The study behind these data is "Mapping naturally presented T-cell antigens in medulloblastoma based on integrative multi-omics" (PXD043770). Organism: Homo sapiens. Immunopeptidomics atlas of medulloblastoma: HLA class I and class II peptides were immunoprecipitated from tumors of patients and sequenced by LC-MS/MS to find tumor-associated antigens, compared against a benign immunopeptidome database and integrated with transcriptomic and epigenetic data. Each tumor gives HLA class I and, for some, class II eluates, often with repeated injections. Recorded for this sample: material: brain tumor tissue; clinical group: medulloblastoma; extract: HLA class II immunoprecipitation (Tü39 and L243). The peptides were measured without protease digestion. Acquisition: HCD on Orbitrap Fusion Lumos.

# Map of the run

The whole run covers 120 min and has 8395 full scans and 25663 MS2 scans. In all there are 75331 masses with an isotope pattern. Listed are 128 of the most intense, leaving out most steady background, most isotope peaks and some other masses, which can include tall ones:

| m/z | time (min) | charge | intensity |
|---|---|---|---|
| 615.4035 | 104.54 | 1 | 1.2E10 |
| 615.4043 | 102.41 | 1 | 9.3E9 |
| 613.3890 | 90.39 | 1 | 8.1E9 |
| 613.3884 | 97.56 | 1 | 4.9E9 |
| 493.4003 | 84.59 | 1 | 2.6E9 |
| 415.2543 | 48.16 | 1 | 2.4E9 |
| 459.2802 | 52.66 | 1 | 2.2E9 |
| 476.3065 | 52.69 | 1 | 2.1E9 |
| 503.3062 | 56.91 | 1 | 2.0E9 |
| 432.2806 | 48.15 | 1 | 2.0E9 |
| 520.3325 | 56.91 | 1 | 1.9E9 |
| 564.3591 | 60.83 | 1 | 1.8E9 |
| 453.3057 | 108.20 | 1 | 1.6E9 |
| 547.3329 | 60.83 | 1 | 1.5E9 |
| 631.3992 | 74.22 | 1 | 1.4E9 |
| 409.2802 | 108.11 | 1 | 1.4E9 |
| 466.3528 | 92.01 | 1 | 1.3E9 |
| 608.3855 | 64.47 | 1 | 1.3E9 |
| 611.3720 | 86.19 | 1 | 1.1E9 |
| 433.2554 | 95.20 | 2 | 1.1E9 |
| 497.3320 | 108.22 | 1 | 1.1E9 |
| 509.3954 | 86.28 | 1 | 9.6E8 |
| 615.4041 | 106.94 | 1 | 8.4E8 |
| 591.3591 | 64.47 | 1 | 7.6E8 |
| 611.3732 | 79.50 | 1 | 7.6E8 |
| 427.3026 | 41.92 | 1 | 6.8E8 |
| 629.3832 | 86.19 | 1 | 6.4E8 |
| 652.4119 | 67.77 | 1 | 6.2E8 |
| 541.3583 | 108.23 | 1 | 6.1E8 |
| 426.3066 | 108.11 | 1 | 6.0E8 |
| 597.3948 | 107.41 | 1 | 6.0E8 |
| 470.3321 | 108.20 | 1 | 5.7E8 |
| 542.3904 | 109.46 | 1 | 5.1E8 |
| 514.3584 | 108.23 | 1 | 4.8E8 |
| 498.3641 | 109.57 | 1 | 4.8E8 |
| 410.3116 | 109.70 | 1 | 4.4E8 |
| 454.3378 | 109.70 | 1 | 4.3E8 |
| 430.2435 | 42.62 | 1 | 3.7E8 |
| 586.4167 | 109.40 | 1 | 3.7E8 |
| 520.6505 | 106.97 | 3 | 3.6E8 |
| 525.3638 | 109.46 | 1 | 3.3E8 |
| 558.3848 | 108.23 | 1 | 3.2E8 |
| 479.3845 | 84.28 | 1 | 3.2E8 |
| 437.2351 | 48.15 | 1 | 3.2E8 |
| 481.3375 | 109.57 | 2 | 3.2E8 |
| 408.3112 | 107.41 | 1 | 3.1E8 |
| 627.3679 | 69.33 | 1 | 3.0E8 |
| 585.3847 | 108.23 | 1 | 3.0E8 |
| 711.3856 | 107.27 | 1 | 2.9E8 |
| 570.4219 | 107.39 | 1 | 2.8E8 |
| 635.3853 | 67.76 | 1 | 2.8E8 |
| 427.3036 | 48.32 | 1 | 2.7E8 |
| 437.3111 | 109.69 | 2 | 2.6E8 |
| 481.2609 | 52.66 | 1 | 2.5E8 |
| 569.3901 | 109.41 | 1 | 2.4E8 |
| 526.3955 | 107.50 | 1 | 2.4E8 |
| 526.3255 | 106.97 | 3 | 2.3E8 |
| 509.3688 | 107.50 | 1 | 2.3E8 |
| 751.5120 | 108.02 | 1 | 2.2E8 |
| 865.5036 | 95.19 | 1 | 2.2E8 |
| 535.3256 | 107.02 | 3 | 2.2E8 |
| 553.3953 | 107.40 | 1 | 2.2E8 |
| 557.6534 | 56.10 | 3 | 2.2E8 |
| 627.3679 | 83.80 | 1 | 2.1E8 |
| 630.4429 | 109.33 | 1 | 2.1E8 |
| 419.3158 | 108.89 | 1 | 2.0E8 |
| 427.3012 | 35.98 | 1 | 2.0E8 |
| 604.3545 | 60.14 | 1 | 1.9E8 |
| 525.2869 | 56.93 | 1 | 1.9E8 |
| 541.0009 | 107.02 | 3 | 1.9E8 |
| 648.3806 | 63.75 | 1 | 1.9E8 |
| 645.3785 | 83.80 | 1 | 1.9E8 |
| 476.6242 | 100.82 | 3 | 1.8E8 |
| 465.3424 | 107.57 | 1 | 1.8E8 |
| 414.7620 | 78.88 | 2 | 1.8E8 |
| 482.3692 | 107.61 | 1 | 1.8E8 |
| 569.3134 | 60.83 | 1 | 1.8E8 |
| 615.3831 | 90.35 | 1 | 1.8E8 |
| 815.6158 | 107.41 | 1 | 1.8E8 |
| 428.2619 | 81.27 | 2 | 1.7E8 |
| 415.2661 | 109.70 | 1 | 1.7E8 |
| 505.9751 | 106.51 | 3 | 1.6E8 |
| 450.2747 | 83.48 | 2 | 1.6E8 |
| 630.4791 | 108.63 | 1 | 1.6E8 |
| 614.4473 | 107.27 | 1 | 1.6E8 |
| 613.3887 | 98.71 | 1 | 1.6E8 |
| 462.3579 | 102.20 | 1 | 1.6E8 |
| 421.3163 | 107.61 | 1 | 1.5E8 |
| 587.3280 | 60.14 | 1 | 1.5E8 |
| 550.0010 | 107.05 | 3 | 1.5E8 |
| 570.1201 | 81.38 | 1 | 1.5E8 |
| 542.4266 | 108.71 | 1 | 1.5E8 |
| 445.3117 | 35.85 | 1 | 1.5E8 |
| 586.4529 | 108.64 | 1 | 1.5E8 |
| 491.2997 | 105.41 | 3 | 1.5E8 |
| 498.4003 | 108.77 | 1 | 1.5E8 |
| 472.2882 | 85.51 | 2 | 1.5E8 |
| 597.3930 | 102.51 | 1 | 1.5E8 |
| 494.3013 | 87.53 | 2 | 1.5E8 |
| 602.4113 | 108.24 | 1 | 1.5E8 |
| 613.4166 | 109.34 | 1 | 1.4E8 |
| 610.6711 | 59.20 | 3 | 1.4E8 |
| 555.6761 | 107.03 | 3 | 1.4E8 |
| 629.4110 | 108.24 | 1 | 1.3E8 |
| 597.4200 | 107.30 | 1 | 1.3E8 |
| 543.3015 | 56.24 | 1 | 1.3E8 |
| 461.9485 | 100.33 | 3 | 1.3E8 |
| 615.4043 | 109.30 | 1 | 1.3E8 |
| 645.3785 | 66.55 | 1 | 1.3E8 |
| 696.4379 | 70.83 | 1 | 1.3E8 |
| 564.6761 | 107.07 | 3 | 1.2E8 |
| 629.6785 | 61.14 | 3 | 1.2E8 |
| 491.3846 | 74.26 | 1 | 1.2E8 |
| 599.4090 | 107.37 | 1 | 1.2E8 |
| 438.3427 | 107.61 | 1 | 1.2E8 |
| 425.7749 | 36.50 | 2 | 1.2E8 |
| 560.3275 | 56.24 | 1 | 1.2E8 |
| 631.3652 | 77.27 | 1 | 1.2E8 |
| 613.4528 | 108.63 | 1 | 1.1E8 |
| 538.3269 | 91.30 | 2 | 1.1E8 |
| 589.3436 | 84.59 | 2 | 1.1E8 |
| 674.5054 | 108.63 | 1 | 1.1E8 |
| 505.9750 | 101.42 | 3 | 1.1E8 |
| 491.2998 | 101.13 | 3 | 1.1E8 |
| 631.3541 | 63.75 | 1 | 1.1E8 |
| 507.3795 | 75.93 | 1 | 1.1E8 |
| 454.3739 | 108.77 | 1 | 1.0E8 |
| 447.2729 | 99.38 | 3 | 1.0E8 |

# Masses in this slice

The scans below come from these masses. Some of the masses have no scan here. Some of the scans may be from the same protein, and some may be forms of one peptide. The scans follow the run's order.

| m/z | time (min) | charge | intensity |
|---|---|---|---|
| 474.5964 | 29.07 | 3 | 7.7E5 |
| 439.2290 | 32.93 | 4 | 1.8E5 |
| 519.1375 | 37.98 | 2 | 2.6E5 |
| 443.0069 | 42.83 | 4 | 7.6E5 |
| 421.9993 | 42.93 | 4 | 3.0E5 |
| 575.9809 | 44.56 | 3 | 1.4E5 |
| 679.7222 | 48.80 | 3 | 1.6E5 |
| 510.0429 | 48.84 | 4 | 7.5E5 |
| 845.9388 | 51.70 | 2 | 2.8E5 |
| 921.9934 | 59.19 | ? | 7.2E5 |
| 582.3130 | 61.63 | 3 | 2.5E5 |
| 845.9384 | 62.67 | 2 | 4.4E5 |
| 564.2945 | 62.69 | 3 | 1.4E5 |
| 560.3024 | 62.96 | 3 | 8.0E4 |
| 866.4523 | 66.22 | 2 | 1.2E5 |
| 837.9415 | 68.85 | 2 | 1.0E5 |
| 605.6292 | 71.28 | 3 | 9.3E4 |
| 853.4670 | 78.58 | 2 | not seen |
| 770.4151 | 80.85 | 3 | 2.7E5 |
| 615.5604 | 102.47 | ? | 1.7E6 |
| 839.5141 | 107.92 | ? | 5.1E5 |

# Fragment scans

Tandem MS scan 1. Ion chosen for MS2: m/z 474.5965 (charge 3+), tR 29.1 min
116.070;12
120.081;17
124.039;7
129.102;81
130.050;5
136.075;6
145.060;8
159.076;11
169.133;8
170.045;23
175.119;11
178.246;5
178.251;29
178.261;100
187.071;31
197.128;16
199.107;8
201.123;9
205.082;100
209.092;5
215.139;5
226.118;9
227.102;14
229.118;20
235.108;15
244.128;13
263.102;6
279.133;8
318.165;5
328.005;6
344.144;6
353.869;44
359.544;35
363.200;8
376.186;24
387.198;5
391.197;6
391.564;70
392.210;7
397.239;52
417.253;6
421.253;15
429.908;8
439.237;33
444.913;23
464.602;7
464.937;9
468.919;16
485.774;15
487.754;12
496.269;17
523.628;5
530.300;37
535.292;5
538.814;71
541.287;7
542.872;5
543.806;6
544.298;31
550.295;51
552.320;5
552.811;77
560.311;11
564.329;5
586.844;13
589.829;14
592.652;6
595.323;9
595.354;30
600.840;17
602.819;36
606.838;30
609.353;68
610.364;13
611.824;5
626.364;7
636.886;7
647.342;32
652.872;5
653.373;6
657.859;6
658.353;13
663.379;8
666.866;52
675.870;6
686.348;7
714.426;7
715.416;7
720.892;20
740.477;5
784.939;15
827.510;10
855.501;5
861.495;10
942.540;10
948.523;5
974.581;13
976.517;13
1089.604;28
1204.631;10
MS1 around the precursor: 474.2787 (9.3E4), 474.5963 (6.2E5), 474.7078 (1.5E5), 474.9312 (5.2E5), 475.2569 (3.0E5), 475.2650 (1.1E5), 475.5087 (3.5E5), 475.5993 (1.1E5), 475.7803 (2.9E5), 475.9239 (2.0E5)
Peptide candidates:
1. KDFSTKRQIIDA: very strong, 99%
Protein: Collagen alpha-3(VI) chain (COL6A3, P12111)
Peak identities: immonium F at 120.081, y2-18 at 187.071, y2 at 205.082, b2-18 at 226.118, b2-17 at 227.102, b2 at 244.128, y3 at 318.165, a3 at 363.200, b3 at 391.197, precursor-17^3 at 468.919, b8-17^2 at 487.754, b8^2 at 496.269, b9-18^2 at 543.806, b9-17^2 at 544.298, b9^2 at 552.811, y10^2 at 589.829, b10-17^2 at 600.840, b10^2 at 609.353, y11^2 at 647.342, b11-18^2 at 657.859, b11-17^2 at 658.353, b11^2 at 666.866

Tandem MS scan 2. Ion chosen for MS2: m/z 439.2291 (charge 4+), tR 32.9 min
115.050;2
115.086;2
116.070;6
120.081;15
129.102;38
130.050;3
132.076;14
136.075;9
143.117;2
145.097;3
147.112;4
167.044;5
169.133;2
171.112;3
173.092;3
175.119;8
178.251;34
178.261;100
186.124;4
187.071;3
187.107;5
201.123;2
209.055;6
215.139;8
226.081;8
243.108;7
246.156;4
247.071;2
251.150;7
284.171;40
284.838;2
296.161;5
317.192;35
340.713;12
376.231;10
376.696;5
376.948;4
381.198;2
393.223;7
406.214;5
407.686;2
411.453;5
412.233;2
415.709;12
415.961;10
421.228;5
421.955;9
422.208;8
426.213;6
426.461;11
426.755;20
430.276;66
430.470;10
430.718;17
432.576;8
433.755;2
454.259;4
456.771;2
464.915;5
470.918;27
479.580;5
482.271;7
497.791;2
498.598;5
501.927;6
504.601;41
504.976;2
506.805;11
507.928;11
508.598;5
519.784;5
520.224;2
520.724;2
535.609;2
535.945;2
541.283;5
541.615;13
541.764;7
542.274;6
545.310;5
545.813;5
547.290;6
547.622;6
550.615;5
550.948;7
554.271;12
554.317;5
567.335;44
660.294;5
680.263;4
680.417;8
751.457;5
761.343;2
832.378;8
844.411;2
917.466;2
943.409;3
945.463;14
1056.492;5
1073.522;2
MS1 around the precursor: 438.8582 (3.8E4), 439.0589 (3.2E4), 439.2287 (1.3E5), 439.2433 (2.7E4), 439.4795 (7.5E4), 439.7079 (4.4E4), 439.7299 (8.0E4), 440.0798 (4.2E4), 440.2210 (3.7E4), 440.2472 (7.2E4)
Peptide candidates:
1. NQTDRTGETALHLAAR: very strong, 99%
Protein: Neurogenic locus notch homolog protein 1 (NOTCH1, P46531)
Peak identities: y1 at 175.119, b2-17 at 226.081, b2 at 243.108, y2 at 246.156, y5^2 at 284.171, y8^3 at 284.838, y3 at 317.192, y6^2 at 340.713, y7^2 at 376.231, HLAA internal at 393.223, y8^2 at 426.755, y4 at 430.276, y12^3 at 432.576, y13^3 at 470.918, y9-18^2 at 482.271, y14^3 at 504.601, y10^2 at 519.784, y15^3 at 547.290, y15^3 isotope at 547.622, y5 at 567.335, y6 at 680.417, y7 at 751.457

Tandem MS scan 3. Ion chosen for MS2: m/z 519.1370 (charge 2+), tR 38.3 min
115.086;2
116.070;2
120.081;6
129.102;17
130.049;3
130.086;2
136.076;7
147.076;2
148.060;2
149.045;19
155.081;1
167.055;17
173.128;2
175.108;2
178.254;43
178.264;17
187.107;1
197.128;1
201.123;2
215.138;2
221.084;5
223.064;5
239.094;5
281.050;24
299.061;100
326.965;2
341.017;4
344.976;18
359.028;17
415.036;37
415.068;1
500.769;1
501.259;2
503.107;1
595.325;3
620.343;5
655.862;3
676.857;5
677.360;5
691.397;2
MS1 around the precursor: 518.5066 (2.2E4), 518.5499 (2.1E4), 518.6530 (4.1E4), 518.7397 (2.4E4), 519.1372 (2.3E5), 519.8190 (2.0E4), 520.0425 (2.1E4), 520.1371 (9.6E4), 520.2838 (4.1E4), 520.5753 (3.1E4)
Peptide candidates: unidentified

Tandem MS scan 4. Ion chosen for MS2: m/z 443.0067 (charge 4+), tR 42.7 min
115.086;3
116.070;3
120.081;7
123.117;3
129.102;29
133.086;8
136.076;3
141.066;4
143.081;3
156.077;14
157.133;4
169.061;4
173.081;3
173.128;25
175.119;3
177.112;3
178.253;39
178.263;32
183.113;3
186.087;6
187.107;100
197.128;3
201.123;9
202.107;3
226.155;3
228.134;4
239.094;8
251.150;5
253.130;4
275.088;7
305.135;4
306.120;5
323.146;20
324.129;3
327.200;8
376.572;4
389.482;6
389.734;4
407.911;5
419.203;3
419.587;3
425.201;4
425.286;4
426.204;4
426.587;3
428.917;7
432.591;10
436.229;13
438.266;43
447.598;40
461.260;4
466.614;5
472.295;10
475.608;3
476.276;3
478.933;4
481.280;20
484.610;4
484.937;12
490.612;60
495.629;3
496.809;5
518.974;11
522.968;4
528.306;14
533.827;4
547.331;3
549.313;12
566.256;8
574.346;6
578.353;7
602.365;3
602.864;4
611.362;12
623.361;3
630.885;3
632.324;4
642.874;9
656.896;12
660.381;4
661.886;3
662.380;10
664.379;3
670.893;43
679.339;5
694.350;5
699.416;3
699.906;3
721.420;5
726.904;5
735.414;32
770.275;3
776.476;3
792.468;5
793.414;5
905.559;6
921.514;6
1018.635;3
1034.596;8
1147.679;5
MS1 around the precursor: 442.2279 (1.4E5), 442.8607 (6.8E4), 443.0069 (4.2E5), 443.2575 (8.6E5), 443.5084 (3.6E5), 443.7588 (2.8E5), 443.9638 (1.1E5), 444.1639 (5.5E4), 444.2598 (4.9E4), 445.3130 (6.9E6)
Peptide candidates:
1. ANHLIKVKLEGHELPA: very strong, 99%
Protein: EH domain-containing protein 1 (EHD1, Q9H4M9)
Peak identities: b2-17 at 169.061, b2 at 186.087, y2 at 187.107, HL internal at 251.150, b3-18 at 305.135, b3-17 at 306.120, b3 at 323.146, EGH internal at 324.129, b4-17 at 419.203, b4 at 436.229, b12^3 at 447.598, b13^3 at 490.612, b14^3 at 528.306, b5 at 549.313, b11^2 at 602.365, b11^2 isotope at 602.864, b6-17 at 660.381, b12-18^2 at 661.886, b12-17^2 at 662.380, b12^2 at 670.893, b13-17^2 at 726.904, b13^2 at 735.414, b7 at 776.476, y14^2 at 792.468

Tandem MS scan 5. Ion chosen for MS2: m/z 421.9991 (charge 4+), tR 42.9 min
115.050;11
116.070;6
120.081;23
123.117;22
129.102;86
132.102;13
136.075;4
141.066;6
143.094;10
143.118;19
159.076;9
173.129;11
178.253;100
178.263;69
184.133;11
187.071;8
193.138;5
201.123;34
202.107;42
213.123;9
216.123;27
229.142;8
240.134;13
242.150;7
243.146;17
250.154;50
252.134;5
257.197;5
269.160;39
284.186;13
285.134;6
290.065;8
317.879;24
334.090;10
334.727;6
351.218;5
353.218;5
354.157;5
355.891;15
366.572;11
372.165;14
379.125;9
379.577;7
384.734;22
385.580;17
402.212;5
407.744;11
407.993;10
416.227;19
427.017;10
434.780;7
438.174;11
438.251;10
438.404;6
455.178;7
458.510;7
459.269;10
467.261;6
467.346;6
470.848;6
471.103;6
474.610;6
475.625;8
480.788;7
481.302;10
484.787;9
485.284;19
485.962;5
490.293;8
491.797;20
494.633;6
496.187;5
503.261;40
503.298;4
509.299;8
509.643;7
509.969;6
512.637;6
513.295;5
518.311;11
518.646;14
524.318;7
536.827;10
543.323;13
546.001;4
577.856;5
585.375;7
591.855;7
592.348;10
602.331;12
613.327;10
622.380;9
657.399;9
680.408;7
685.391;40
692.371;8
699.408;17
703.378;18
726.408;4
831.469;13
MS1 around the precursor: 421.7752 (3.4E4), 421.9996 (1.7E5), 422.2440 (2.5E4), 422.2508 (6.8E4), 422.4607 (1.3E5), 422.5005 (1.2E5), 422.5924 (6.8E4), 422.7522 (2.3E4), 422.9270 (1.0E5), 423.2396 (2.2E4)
Peptide candidates:
1. GGEKLQIKKTVSFHL: very strong, 99%
Protein: Double-stranded RNA-specific adenosine deaminase (ADAR, P55265)
Peak identities: b2 at 115.050, immonium F at 120.081, y1 at 132.102, y4^2 at 252.134, y2 at 269.160, SFH-18 internal at 354.157, SFH internal at 372.165, y14^4 at 407.744, y14^4 isotope at 407.993, y3 at 416.227, b5-18 at 467.261, y12^3 at 481.302, b9^2 at 491.797, y4 at 503.261, y13^3 at 524.318, y9^2 at 536.827, y14^3 at 543.323, b11^2 at 591.855, y10-17^2 at 592.348, y5 at 602.331, b6 at 613.327, y11^2 at 657.399, y6 at 703.378, b7 at 726.408, y7 at 831.469

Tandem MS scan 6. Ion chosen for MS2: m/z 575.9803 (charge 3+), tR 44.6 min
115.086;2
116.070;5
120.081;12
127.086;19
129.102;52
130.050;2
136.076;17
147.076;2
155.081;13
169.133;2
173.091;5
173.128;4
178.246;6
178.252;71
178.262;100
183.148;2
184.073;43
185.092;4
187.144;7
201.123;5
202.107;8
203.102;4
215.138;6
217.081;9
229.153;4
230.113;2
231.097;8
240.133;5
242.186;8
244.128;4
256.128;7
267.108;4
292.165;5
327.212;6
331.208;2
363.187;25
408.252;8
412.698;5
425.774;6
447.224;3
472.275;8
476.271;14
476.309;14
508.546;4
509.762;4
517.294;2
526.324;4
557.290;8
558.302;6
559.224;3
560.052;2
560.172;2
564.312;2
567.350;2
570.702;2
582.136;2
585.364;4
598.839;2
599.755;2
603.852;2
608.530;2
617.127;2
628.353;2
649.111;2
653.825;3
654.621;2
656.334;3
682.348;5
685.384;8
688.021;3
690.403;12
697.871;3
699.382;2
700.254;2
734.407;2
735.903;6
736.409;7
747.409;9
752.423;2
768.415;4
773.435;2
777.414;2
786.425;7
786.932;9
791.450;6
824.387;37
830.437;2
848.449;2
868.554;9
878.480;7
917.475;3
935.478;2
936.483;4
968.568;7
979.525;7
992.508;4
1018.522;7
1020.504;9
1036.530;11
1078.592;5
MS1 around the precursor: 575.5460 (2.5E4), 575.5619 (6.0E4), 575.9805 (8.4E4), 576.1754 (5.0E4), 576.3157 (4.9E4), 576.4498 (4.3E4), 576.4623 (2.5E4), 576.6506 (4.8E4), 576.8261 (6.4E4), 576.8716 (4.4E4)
Peptide candidates:
1. GPTTYKVTSTLTIKES: very strong, 99%
Protein: Immunoglobulin heavy constant mu (IGHM, P01871) (or a close relative)
Peak identities: a2 at 127.086, immonium Y at 136.076, b2 at 155.081, y3-18^2 at 173.091, y2-18 at 217.081, b3 at 256.128, y3 at 363.187, TIKE internal at 472.275, y4 at 476.271, b10-18^2 at 509.762, y11^2 at 603.852, y12^2 at 685.384, y6 at 690.403, y13^2 at 735.903, y13^2 isotope at 736.409, b7 at 747.409, y7-18 at 773.435, y14^2 at 786.425, y14^2 isotope at 786.932, y7 at 791.450, b8-18 at 830.437, b8 at 848.449, y8 at 878.480, b9-18 at 917.475, b9 at 935.478, y9 at 979.525, b10-18 at 1018.522, b10 at 1036.530, y10 at 1078.592

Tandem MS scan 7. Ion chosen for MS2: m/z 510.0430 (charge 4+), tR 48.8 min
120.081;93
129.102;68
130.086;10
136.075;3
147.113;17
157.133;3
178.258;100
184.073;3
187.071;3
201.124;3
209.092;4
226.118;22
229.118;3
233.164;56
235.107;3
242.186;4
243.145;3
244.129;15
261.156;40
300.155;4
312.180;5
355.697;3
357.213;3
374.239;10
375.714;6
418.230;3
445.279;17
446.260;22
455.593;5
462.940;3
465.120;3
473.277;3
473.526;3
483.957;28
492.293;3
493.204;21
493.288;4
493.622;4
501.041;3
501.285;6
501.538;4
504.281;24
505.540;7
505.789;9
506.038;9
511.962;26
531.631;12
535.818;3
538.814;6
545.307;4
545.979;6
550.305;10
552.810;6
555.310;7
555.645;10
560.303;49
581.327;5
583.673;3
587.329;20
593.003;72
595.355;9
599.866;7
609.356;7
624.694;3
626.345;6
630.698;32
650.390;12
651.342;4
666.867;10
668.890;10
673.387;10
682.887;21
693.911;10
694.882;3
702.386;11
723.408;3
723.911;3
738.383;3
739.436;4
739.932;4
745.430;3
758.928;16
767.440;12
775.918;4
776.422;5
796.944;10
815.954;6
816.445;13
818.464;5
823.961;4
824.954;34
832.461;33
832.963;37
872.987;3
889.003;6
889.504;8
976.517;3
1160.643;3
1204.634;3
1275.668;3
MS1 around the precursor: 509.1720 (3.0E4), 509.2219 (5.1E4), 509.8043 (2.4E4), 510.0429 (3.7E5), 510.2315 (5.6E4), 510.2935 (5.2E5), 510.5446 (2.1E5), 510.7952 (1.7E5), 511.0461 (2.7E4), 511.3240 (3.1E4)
Peptide candidates:
1. FLKDFSTKRQIIDAINK: very strong, 99%
Protein: Collagen alpha-3(VI) chain (COL6A3, P12111)
Peak identities: immonium F at 120.081, y1-18 at 129.102, y1-17 at 130.086, y1 at 147.113, DA internal at 187.071, ID-28 internal at 201.124, ID internal at 229.118, a2 at 233.164, FS internal at 235.107, LK internal at 242.186, y2-18 at 243.145, y2-17 at 244.129, b2 at 261.156, IDA internal at 300.155, y3-17 at 357.213, y3 at 374.239, y4 at 445.279, b11^3 at 455.593, y12^3 at 462.940, y16^4 at 473.277, y16^4 isotope at 473.526, b12^3 at 493.288, b12^3 isotope at 493.622, b4 at 504.281, precursor-18^4 at 505.540, precursor-17^4 at 505.789, precursor-17^4 isotope at 506.038, y13^3 at 511.962, b13^3 at 531.631, y9^2 at 535.818, y14^3 at 550.305, b14^3 at 555.310, b14^3 isotope at 555.645, y5 at 560.303, b15^3 at 593.003, y10^2 at 599.866, b10^2 at 626.345, y16^3 at 630.698, y11^2 at 650.390, y6 at 673.387, b11^2 at 682.887, y12^2 at 693.911, b6 at 738.383, b12^2 at 739.436, b12^2 isotope at 739.932, y13-17^2 at 758.928, y13^2 at 767.440, b13^2 at 796.944, y14-18^2 at 815.954, y14-17^2 at 816.445, y14^2 at 824.954, b14^2 at 832.461, b14^2 isotope at 832.963, b15^2 at 889.003, b15^2 isotope at 889.504

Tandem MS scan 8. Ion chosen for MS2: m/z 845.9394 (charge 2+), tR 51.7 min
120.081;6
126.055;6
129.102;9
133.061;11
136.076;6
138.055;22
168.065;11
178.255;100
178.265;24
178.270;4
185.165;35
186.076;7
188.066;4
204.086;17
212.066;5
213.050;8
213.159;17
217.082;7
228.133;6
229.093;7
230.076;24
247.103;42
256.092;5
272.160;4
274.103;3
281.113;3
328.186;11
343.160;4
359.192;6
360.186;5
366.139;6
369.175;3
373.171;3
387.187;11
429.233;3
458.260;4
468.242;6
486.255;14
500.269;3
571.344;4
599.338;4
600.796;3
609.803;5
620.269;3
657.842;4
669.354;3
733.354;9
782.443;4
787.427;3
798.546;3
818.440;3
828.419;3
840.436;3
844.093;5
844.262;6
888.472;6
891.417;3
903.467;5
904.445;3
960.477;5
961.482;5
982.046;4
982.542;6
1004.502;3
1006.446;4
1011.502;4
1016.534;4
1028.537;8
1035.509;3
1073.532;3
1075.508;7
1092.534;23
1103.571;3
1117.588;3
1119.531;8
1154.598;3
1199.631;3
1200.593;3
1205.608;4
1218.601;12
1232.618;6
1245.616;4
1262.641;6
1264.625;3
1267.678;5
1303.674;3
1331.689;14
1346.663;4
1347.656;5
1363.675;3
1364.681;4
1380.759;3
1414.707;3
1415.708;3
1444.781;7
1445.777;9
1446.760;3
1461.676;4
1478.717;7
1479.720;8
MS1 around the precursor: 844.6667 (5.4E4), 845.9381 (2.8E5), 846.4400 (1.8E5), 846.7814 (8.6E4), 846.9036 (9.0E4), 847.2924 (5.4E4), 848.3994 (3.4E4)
Peptide candidates:
1. IVDTGIGM[+15.9949]TKADLINN: moderate, 75%
2. LVDTGIGM[+15.9949]TKADLINN: very weak, 20%
Protein: Heat shock protein HSP 90-alpha (HSP90AA1, P07900) (or a close relative)
Peak identities under the best match: y1 at 133.061, a2 at 185.165, b2 at 213.159, GIG internal at 228.133, y2-18 at 229.093, y2-17 at 230.076, y2 at 247.103, DTG-18 internal at 256.092, TGI internal at 272.160, DTG internal at 274.103, b3 at 328.186, y3-17 at 343.160, y3 at 360.186, VDTG internal at 373.171, DTGI internal at 387.187, b4 at 429.233, a5 at 458.260, b5-18 at 468.242, b5 at 486.255, a6 at 571.344, b6 at 599.338, b12-18^2 at 600.796, b12^2 at 609.803, b13-17^2 at 657.842, y7 at 787.427, y8 at 888.472, b9 at 904.445, y10-64 at 1028.537, y9 at 1035.509, y10-17 at 1075.508, y10 at 1092.534, b11 at 1103.571, b12-64 at 1154.598, b12-18 at 1200.593, y11 at 1205.608, b12 at 1218.601, y12-17 at 1245.616, y12 at 1262.641, b13-64 at 1267.678, b13 at 1331.689, y13-17 at 1346.663, y13-17 isotope at 1347.656, y13 at 1363.675, y13 isotope at 1364.681, y14-64 at 1414.707, y14-64 isotope at 1415.708, b14 at 1444.781, b14 isotope at 1445.777, y14-17 at 1461.676, y14 at 1478.717, y14 isotope at 1479.720

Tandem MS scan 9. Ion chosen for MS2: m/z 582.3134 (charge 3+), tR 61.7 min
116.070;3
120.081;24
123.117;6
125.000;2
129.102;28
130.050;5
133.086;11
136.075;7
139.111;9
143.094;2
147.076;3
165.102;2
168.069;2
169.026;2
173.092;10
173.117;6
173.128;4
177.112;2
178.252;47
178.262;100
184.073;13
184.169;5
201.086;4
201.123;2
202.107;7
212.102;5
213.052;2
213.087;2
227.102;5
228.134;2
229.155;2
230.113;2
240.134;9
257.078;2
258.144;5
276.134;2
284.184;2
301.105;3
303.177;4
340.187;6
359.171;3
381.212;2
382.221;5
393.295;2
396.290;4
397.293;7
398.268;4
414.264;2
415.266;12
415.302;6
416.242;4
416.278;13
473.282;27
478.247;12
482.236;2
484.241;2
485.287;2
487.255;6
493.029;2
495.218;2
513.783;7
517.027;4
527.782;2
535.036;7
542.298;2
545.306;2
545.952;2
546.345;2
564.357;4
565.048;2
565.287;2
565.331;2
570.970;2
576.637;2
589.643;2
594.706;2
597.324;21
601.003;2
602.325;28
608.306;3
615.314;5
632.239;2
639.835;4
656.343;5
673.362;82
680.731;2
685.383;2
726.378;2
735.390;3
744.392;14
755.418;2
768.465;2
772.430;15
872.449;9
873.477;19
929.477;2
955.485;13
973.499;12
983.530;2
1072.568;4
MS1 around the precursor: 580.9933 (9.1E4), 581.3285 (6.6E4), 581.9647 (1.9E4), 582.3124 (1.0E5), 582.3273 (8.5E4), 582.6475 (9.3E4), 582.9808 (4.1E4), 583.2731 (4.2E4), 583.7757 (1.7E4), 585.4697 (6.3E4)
Peptide candidates:
1. KEPELFQTVAEGLRQ: very strong, 99%
Protein: EH domain-containing protein 1 (EHD1, Q9H4M9)
Peak identities: immonium F at 120.081, y1-17 at 130.050, y1 at 147.076, AE-28 internal at 173.092, TV-28 internal at 173.128, AE internal at 201.086, TV internal at 201.123, QT-18 internal at 212.102, EP internal at 227.102, QT internal at 230.113, b2-18 at 240.134, b2 at 258.144, FQ internal at 276.134, y2 at 303.177, PEL internal at 340.187, y4 at 473.282, b8-18^2 at 478.247, b4 at 484.241, b8^2 at 487.255, b9-18^2 at 527.782, precursor-17^3 at 576.637, b5 at 597.324, y5 at 602.325, PELFQ internal at 615.314, y6 at 673.362, b6-18 at 726.378, y13-18^2 at 735.390, b6 at 744.392, y7 at 772.430, b7 at 872.449, y8 at 873.477, b8-18 at 955.485, b8 at 973.499, y9-18 at 983.530, b9 at 1072.568

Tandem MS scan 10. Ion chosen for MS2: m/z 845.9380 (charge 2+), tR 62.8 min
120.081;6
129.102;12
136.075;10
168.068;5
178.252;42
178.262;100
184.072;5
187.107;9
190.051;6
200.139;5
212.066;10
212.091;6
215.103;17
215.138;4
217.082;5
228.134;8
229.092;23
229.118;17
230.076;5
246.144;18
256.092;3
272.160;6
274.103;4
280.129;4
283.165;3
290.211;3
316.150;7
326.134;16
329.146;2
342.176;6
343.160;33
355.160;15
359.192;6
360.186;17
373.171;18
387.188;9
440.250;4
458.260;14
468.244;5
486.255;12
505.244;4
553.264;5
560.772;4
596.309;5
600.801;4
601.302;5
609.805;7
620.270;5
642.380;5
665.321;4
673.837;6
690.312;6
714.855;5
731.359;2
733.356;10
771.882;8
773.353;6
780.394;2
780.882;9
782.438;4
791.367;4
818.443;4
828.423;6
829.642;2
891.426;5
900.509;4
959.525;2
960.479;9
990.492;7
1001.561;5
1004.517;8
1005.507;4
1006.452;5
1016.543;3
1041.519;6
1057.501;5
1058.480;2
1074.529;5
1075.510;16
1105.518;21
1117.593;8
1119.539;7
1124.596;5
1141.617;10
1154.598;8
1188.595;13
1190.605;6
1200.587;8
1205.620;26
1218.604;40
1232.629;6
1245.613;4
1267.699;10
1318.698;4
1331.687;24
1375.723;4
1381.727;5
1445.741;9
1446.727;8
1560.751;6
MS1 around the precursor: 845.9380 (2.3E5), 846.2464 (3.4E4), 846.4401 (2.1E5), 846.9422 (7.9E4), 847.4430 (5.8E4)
Peptide candidates:
1. VDTGIGM[+15.9949]TKADLINNL: very strong, 99%
Protein: Heat shock protein HSP 90-alpha (HSP90AA1, P07900) (or a close relative)
Peak identities: a2 at 187.107, KA internal at 200.139, b2 at 215.103, DT internal at 217.082, y2-18 at 228.134, NN internal at 229.092, y2-17 at 229.118, y2 at 246.144, DTG-18 internal at 256.092, TGI internal at 272.160, DTG internal at 274.103, b3 at 316.150, y3-18 at 342.176, y3-17 at 343.160, b4-18 at 355.160, y3 at 360.186, b4 at 373.171, DTGI internal at 387.188, a5 at 458.260, b5-18 at 468.244, b5 at 486.255, b11^2 at 553.264, b12-18^2 at 600.801, b12-18^2 isotope at 601.302, b12^2 at 609.805, b7 at 690.312, b14-17^2 at 714.855, b15-17^2 at 771.882, b8-18 at 773.353, b15^2 at 780.394, b8 at 791.367, y8 at 900.509, b10 at 990.492, y9 at 1001.561, b11-64 at 1041.519, b11 at 1105.518, y11-64 at 1141.617, b12-64 at 1154.598, y11-17 at 1188.595, a12 at 1190.605, b12-18 at 1200.587, y11 at 1205.620, b12 at 1218.604, y12 at 1318.698, b13 at 1331.687, y13 at 1375.723, b14-64 at 1381.727, b14 at 1445.741

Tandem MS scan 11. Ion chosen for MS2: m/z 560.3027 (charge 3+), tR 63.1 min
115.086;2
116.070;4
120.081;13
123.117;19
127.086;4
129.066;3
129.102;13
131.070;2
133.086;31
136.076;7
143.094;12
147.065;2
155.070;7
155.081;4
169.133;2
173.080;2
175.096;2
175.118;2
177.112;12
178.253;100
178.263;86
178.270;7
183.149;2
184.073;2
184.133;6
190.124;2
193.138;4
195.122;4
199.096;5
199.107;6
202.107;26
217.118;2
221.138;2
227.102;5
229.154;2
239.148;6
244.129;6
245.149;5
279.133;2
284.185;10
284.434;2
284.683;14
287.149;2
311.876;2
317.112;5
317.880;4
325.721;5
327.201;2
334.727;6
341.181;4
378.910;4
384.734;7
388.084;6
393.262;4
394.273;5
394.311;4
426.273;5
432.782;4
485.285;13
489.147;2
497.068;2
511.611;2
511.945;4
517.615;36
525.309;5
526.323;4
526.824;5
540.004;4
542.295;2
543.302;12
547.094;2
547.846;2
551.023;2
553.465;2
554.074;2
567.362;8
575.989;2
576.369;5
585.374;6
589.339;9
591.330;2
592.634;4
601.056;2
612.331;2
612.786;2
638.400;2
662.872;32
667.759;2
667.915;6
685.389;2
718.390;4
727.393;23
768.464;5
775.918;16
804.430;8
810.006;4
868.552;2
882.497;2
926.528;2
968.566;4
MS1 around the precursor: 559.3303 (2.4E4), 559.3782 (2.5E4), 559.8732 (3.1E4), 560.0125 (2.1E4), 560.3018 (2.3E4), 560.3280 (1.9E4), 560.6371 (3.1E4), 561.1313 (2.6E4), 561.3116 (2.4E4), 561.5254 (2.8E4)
Peptide candidates:
1. AGPEFQYVRTLIER: very strong, 98%
Protein: Collagen alpha-3(VI) chain (COL6A3, P12111)
Peak identities: immonium F at 120.081, b2 at 129.066, immonium Y at 136.076, y1 at 175.118, y12^3 at 517.615, y8^2 at 525.309, y9^2 at 589.339, y10^2 at 662.872, y11-18^2 at 718.390, y11^2 at 727.393, y12^2 at 775.918, y13^2 at 804.430

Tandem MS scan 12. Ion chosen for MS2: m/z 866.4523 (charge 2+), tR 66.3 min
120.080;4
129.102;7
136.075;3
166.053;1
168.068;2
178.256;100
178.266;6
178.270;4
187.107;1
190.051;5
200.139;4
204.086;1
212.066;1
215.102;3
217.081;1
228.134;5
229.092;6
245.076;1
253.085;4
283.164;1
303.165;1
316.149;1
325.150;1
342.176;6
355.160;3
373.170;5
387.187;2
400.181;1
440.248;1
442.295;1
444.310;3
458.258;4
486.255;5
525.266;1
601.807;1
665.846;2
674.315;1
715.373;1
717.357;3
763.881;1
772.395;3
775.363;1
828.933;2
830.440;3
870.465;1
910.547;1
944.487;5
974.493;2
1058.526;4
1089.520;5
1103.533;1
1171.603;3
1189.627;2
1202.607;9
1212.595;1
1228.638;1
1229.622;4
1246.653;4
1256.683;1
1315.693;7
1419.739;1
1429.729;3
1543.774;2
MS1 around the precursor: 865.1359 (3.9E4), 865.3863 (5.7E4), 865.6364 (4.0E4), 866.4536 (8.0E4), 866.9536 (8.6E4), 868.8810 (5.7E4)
Relative to scan 10, this peptide measures about 41.03 Da heavier. Recurring here: scan 10's b2, b3, b4 and b5. Moved by the same mass: scan 10's y11 to 1246.653 (y12 here).
Peptide candidates:
1. VDTGIGMTKADLINNLG: very strong, 99%
Protein: Heat shock protein HSP 90-alpha (HSP90AA1, P07900) (or a close relative)
Peak identities: a2 at 187.107, b2 at 215.102, GIG internal at 228.134, y3 at 303.165, b3 at 316.149, INN internal at 342.176, b4-18 at 355.160, b4 at 373.170, DTGI internal at 387.187, y4-17 at 400.181, a5 at 458.258, b5 at 486.255, b6-18 at 525.266, b12^2 at 601.807, b7 at 674.315, b14^2 at 715.373, b15-17^2 at 763.881, b15^2 at 772.395, b8 at 775.363, b16^2 at 828.933, b10 at 974.493, b11 at 1089.520, y11-18 at 1171.603, y11 at 1189.627, b12 at 1202.607, y12-18 at 1228.638, y12-17 at 1229.622, y12 at 1246.653, b13 at 1315.693, b14 at 1429.729, b15 at 1543.774

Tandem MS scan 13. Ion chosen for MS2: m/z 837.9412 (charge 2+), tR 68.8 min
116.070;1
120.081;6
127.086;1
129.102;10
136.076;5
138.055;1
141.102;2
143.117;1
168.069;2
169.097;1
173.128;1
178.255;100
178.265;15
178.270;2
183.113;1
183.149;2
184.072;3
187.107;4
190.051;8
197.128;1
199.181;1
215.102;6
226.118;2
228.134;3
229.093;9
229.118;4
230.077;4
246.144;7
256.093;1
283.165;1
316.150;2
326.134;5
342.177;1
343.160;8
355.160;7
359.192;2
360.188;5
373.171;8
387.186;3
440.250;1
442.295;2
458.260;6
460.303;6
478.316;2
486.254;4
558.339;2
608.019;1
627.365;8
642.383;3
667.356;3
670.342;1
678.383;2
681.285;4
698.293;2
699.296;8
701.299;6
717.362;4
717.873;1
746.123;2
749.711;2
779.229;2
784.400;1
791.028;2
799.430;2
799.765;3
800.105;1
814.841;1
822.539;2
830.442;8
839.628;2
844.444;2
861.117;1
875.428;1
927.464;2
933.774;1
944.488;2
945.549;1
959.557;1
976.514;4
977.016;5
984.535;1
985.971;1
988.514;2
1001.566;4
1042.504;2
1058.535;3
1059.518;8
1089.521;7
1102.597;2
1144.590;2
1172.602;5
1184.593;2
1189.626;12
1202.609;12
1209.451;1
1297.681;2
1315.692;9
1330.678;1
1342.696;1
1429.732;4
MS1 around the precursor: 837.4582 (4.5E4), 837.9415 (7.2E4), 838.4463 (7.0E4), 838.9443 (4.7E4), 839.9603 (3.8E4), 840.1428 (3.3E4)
Against scan 10, this peptide measures about 15.99 Da lighter. The peaks in common include scan 10's b2, b3, b4, b5, y2, y3 and y9. Moved by the same mass: scan 10's b11 to 1089.521, b12 to 1202.609, b13 to 1315.692, b14 to 1429.732, y11 to 1189.626.
Peptide candidates:
1. VDTGIGMTKADLINNL: very strong, 99%
Protein: Heat shock protein HSP 90-alpha (HSP90AA1, P07900) (or a close relative)
Peak identities: a2 at 187.107, b2 at 215.102, y2-18 at 228.134, y2-17 at 229.118, y2 at 246.144, b3 at 316.150, y3-18 at 342.177, y3-17 at 343.160, b4-18 at 355.160, y3 at 360.188, b4 at 373.171, DTGI internal at 387.186, a5 at 458.260, b5 at 486.254, y9-17 at 984.535, y9 at 1001.566, b11 at 1089.521, y11-17 at 1172.602, b12-18 at 1184.593, y11 at 1189.626, b12 at 1202.609, b13-18 at 1297.681, b13 at 1315.692, y13-17 at 1342.696, b14 at 1429.732

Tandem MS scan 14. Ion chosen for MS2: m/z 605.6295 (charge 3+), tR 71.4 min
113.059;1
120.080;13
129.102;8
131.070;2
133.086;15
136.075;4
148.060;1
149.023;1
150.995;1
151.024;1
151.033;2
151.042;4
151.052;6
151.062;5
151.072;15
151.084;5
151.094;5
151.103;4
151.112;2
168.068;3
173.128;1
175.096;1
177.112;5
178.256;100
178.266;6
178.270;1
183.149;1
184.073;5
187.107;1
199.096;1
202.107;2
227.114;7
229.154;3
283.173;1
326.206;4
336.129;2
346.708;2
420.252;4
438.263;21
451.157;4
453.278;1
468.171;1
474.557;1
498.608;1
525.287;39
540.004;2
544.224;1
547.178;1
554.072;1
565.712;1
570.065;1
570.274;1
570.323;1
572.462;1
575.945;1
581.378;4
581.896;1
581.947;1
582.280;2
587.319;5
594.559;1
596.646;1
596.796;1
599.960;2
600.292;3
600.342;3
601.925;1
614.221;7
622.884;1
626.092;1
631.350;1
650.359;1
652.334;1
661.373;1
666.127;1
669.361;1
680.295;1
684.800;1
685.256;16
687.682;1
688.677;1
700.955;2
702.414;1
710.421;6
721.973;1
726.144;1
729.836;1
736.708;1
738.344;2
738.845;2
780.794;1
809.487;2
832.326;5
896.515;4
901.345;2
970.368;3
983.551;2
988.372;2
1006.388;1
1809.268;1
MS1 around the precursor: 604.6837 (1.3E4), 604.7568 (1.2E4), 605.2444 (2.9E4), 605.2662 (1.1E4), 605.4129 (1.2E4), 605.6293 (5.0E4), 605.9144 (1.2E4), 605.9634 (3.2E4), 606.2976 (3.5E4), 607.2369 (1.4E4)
Peptide candidates:
1. [-17.0265]-QSHDYAFSSVEKLLHA: very strong, 99%
Protein: Prenylcysteine oxidase 1 (PCYOX1, Q9UHG3)
Peak identities: immonium F at 120.080, immonium Y at 136.075, y2 at 227.114, b3 at 336.129, y6-18^2 at 346.708, b4 at 451.157, y4 at 453.278, b10-18^2 at 544.224, y5 at 581.378, b5 at 614.221, b6 at 685.256, y6 at 710.421, b13-17^2 at 729.836, b13^2 at 738.344, b13^2 isotope at 738.845, y7 at 809.487, b7 at 832.326, y8 at 896.515, b8-18 at 901.345, y9 at 983.551, b9-18 at 988.372, b9 at 1006.388

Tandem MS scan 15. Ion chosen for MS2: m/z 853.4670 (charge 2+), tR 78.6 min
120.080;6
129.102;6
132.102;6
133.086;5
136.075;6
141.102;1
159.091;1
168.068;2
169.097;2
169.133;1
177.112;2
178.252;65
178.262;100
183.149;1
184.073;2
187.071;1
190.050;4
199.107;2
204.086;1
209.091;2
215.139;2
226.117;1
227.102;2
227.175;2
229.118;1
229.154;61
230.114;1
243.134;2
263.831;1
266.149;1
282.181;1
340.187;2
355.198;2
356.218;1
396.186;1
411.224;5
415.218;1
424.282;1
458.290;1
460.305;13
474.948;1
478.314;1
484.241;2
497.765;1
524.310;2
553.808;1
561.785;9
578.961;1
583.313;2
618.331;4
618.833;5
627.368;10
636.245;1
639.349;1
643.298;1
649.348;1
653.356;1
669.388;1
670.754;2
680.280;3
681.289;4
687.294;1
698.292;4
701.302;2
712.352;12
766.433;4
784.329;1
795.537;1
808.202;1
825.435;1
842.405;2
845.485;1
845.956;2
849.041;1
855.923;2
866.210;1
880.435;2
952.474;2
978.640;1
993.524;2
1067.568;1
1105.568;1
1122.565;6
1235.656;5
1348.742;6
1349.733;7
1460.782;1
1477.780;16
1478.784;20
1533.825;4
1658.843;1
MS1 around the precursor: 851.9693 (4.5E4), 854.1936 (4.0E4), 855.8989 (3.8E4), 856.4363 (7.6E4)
Peptide candidates:
1. PEKEVEPALELLEPI: very strong, 99%
Protein: Rab GDP dissociation inhibitor alpha (GDI1, P31150)
Peak identities: y1 at 132.102, a2 at 199.107, b2-18 at 209.091, b2 at 227.102, y2 at 229.154, PAL internal at 282.181, y3-18 at 340.187, b3 at 355.198, LEL internal at 356.218, EPAL internal at 411.224, b4 at 484.241, PALEL internal at 524.310, b10^2 at 561.785, b5 at 583.313, b11^2 at 618.331, b11^2 isotope at 618.833, b6 at 712.352, b8 at 880.435, b9 at 993.524, b10 at 1122.565, b11 at 1235.656, b12 at 1348.742, b13 at 1477.780, b13 isotope at 1478.784

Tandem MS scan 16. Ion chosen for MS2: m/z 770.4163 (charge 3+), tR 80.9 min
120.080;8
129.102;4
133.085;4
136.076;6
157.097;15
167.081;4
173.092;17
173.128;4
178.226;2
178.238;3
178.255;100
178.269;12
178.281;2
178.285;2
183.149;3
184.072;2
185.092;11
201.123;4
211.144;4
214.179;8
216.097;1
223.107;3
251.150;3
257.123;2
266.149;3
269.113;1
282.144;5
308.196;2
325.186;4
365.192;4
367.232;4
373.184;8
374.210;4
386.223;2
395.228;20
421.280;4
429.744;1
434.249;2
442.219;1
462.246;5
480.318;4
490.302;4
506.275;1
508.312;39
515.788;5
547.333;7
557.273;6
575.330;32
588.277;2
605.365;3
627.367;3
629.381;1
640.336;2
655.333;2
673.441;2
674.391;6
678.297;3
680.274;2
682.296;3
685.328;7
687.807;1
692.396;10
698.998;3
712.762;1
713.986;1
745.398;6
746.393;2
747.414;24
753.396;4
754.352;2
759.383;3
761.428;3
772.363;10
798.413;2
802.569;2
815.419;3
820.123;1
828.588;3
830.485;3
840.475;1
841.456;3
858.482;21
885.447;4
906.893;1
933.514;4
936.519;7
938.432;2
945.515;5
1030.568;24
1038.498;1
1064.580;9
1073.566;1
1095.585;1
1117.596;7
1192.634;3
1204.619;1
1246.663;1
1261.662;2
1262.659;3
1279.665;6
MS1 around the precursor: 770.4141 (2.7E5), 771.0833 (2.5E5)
Peptide candidates:
1. SPPLLPSPFQQSPSVPLNHLPG: very strong, 99%
Protein: Neurogenic locus notch homolog protein 1 (NOTCH1, P46531)
Peak identities: immonium F at 120.080, a2 at 157.097, b2-18 at 167.081, y2 at 173.092, b2 at 185.092, b3 at 282.144, PPL internal at 308.196, PLN internal at 325.186, LNH internal at 365.192, a4 at 367.232, PFQ internal at 373.184, y7^2 at 374.210, b4 at 395.228, PPLL internal at 421.280, PLNH internal at 462.246, a5 at 480.318, b5-18 at 490.302, b5 at 508.312, y10^2 at 515.788, PSPFQ internal at 557.273, PLNHL internal at 575.330, PFQQS internal at 588.277, b6 at 605.365, b7-18 at 674.391, PSPFQQ internal at 685.328, b7 at 692.396, y7 at 747.414, y9 at 933.514, b9 at 936.519, y10 at 1030.568, b10 at 1064.580, y11 at 1117.596, b11 at 1192.634, b12-18 at 1261.662, b12 at 1279.665

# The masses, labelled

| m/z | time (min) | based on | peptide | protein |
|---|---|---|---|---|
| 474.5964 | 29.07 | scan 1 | KDFSTKRQIIDA | COL6A3 |
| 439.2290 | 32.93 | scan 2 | NQTDRTGETALHLAAR | NOTCH1 |
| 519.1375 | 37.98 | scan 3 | no label | - |
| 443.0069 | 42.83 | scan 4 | ANHLIKVKLEGHELPA | EHD1 |
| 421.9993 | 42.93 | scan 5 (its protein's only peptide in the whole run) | GGEKLQIKKTVSFHL | ADAR (rests on one peptide) |
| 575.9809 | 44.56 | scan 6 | GPTTYKVTSTLTIKES | IGHM (or a close relative) |
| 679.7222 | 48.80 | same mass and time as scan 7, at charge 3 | FLKDFSTKRQIIDAINK | COL6A3 |
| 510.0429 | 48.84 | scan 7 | FLKDFSTKRQIIDAINK | COL6A3 |
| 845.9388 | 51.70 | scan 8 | IVDTGIGM[+15.9949]TKADLINN (I or L uncertain) | HSP90AA1 (or a close relative) |
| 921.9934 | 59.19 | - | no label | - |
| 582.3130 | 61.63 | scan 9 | KEPELFQTVAEGLRQ | EHD1 |
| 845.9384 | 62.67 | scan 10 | VDTGIGM[+15.9949]TKADLINNL | HSP90AA1 (or a close relative) |
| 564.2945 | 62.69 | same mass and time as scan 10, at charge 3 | VDTGIGM[+15.9949]TKADLINNL | HSP90AA1 (or a close relative) |
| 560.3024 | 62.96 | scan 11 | AGPEFQYVRTLIER | COL6A3 |
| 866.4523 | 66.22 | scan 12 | VDTGIGMTKADLINNLG | HSP90AA1 (or a close relative) |
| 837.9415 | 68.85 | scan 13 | VDTGIGMTKADLINNL | HSP90AA1 (or a close relative) |
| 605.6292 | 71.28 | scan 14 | [-17.0265]-QSHDYAFSSVEKLLHA | PCYOX1 |
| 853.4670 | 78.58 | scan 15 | PEKEVEPALELLEPI | GDI1 |
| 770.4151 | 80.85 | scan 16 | SPPLLPSPFQQSPSVPLNHLPG | NOTCH1 |
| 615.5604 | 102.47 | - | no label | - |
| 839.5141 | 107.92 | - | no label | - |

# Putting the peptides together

- Scans 1, 7 and 11: 3 peptides of Collagen alpha-3(VI) chain (COL6A3, P12111). These scans cover residues 1244-1257 and 1692-1708 of its 3177 residues.
- Scans 2 and 16: 2 peptides of Neurogenic locus notch homolog protein 1 (NOTCH1, P46531). These scans cover residues 1922-1937 and 2215-2236 of its 2555 residues.
- Scans 4 and 9: 2 peptides of EH domain-containing protein 1 (EHD1, Q9H4M9). These scans cover residues 13-27 and 504-519 of its 534 residues.
- Scans 8, 10, 12 and 13: 3 peptides of Heat shock protein HSP 90-alpha (HSP90AA1, P07900). These scans cover residues 91-108 of its 732 residues. Each could also come from a close relative.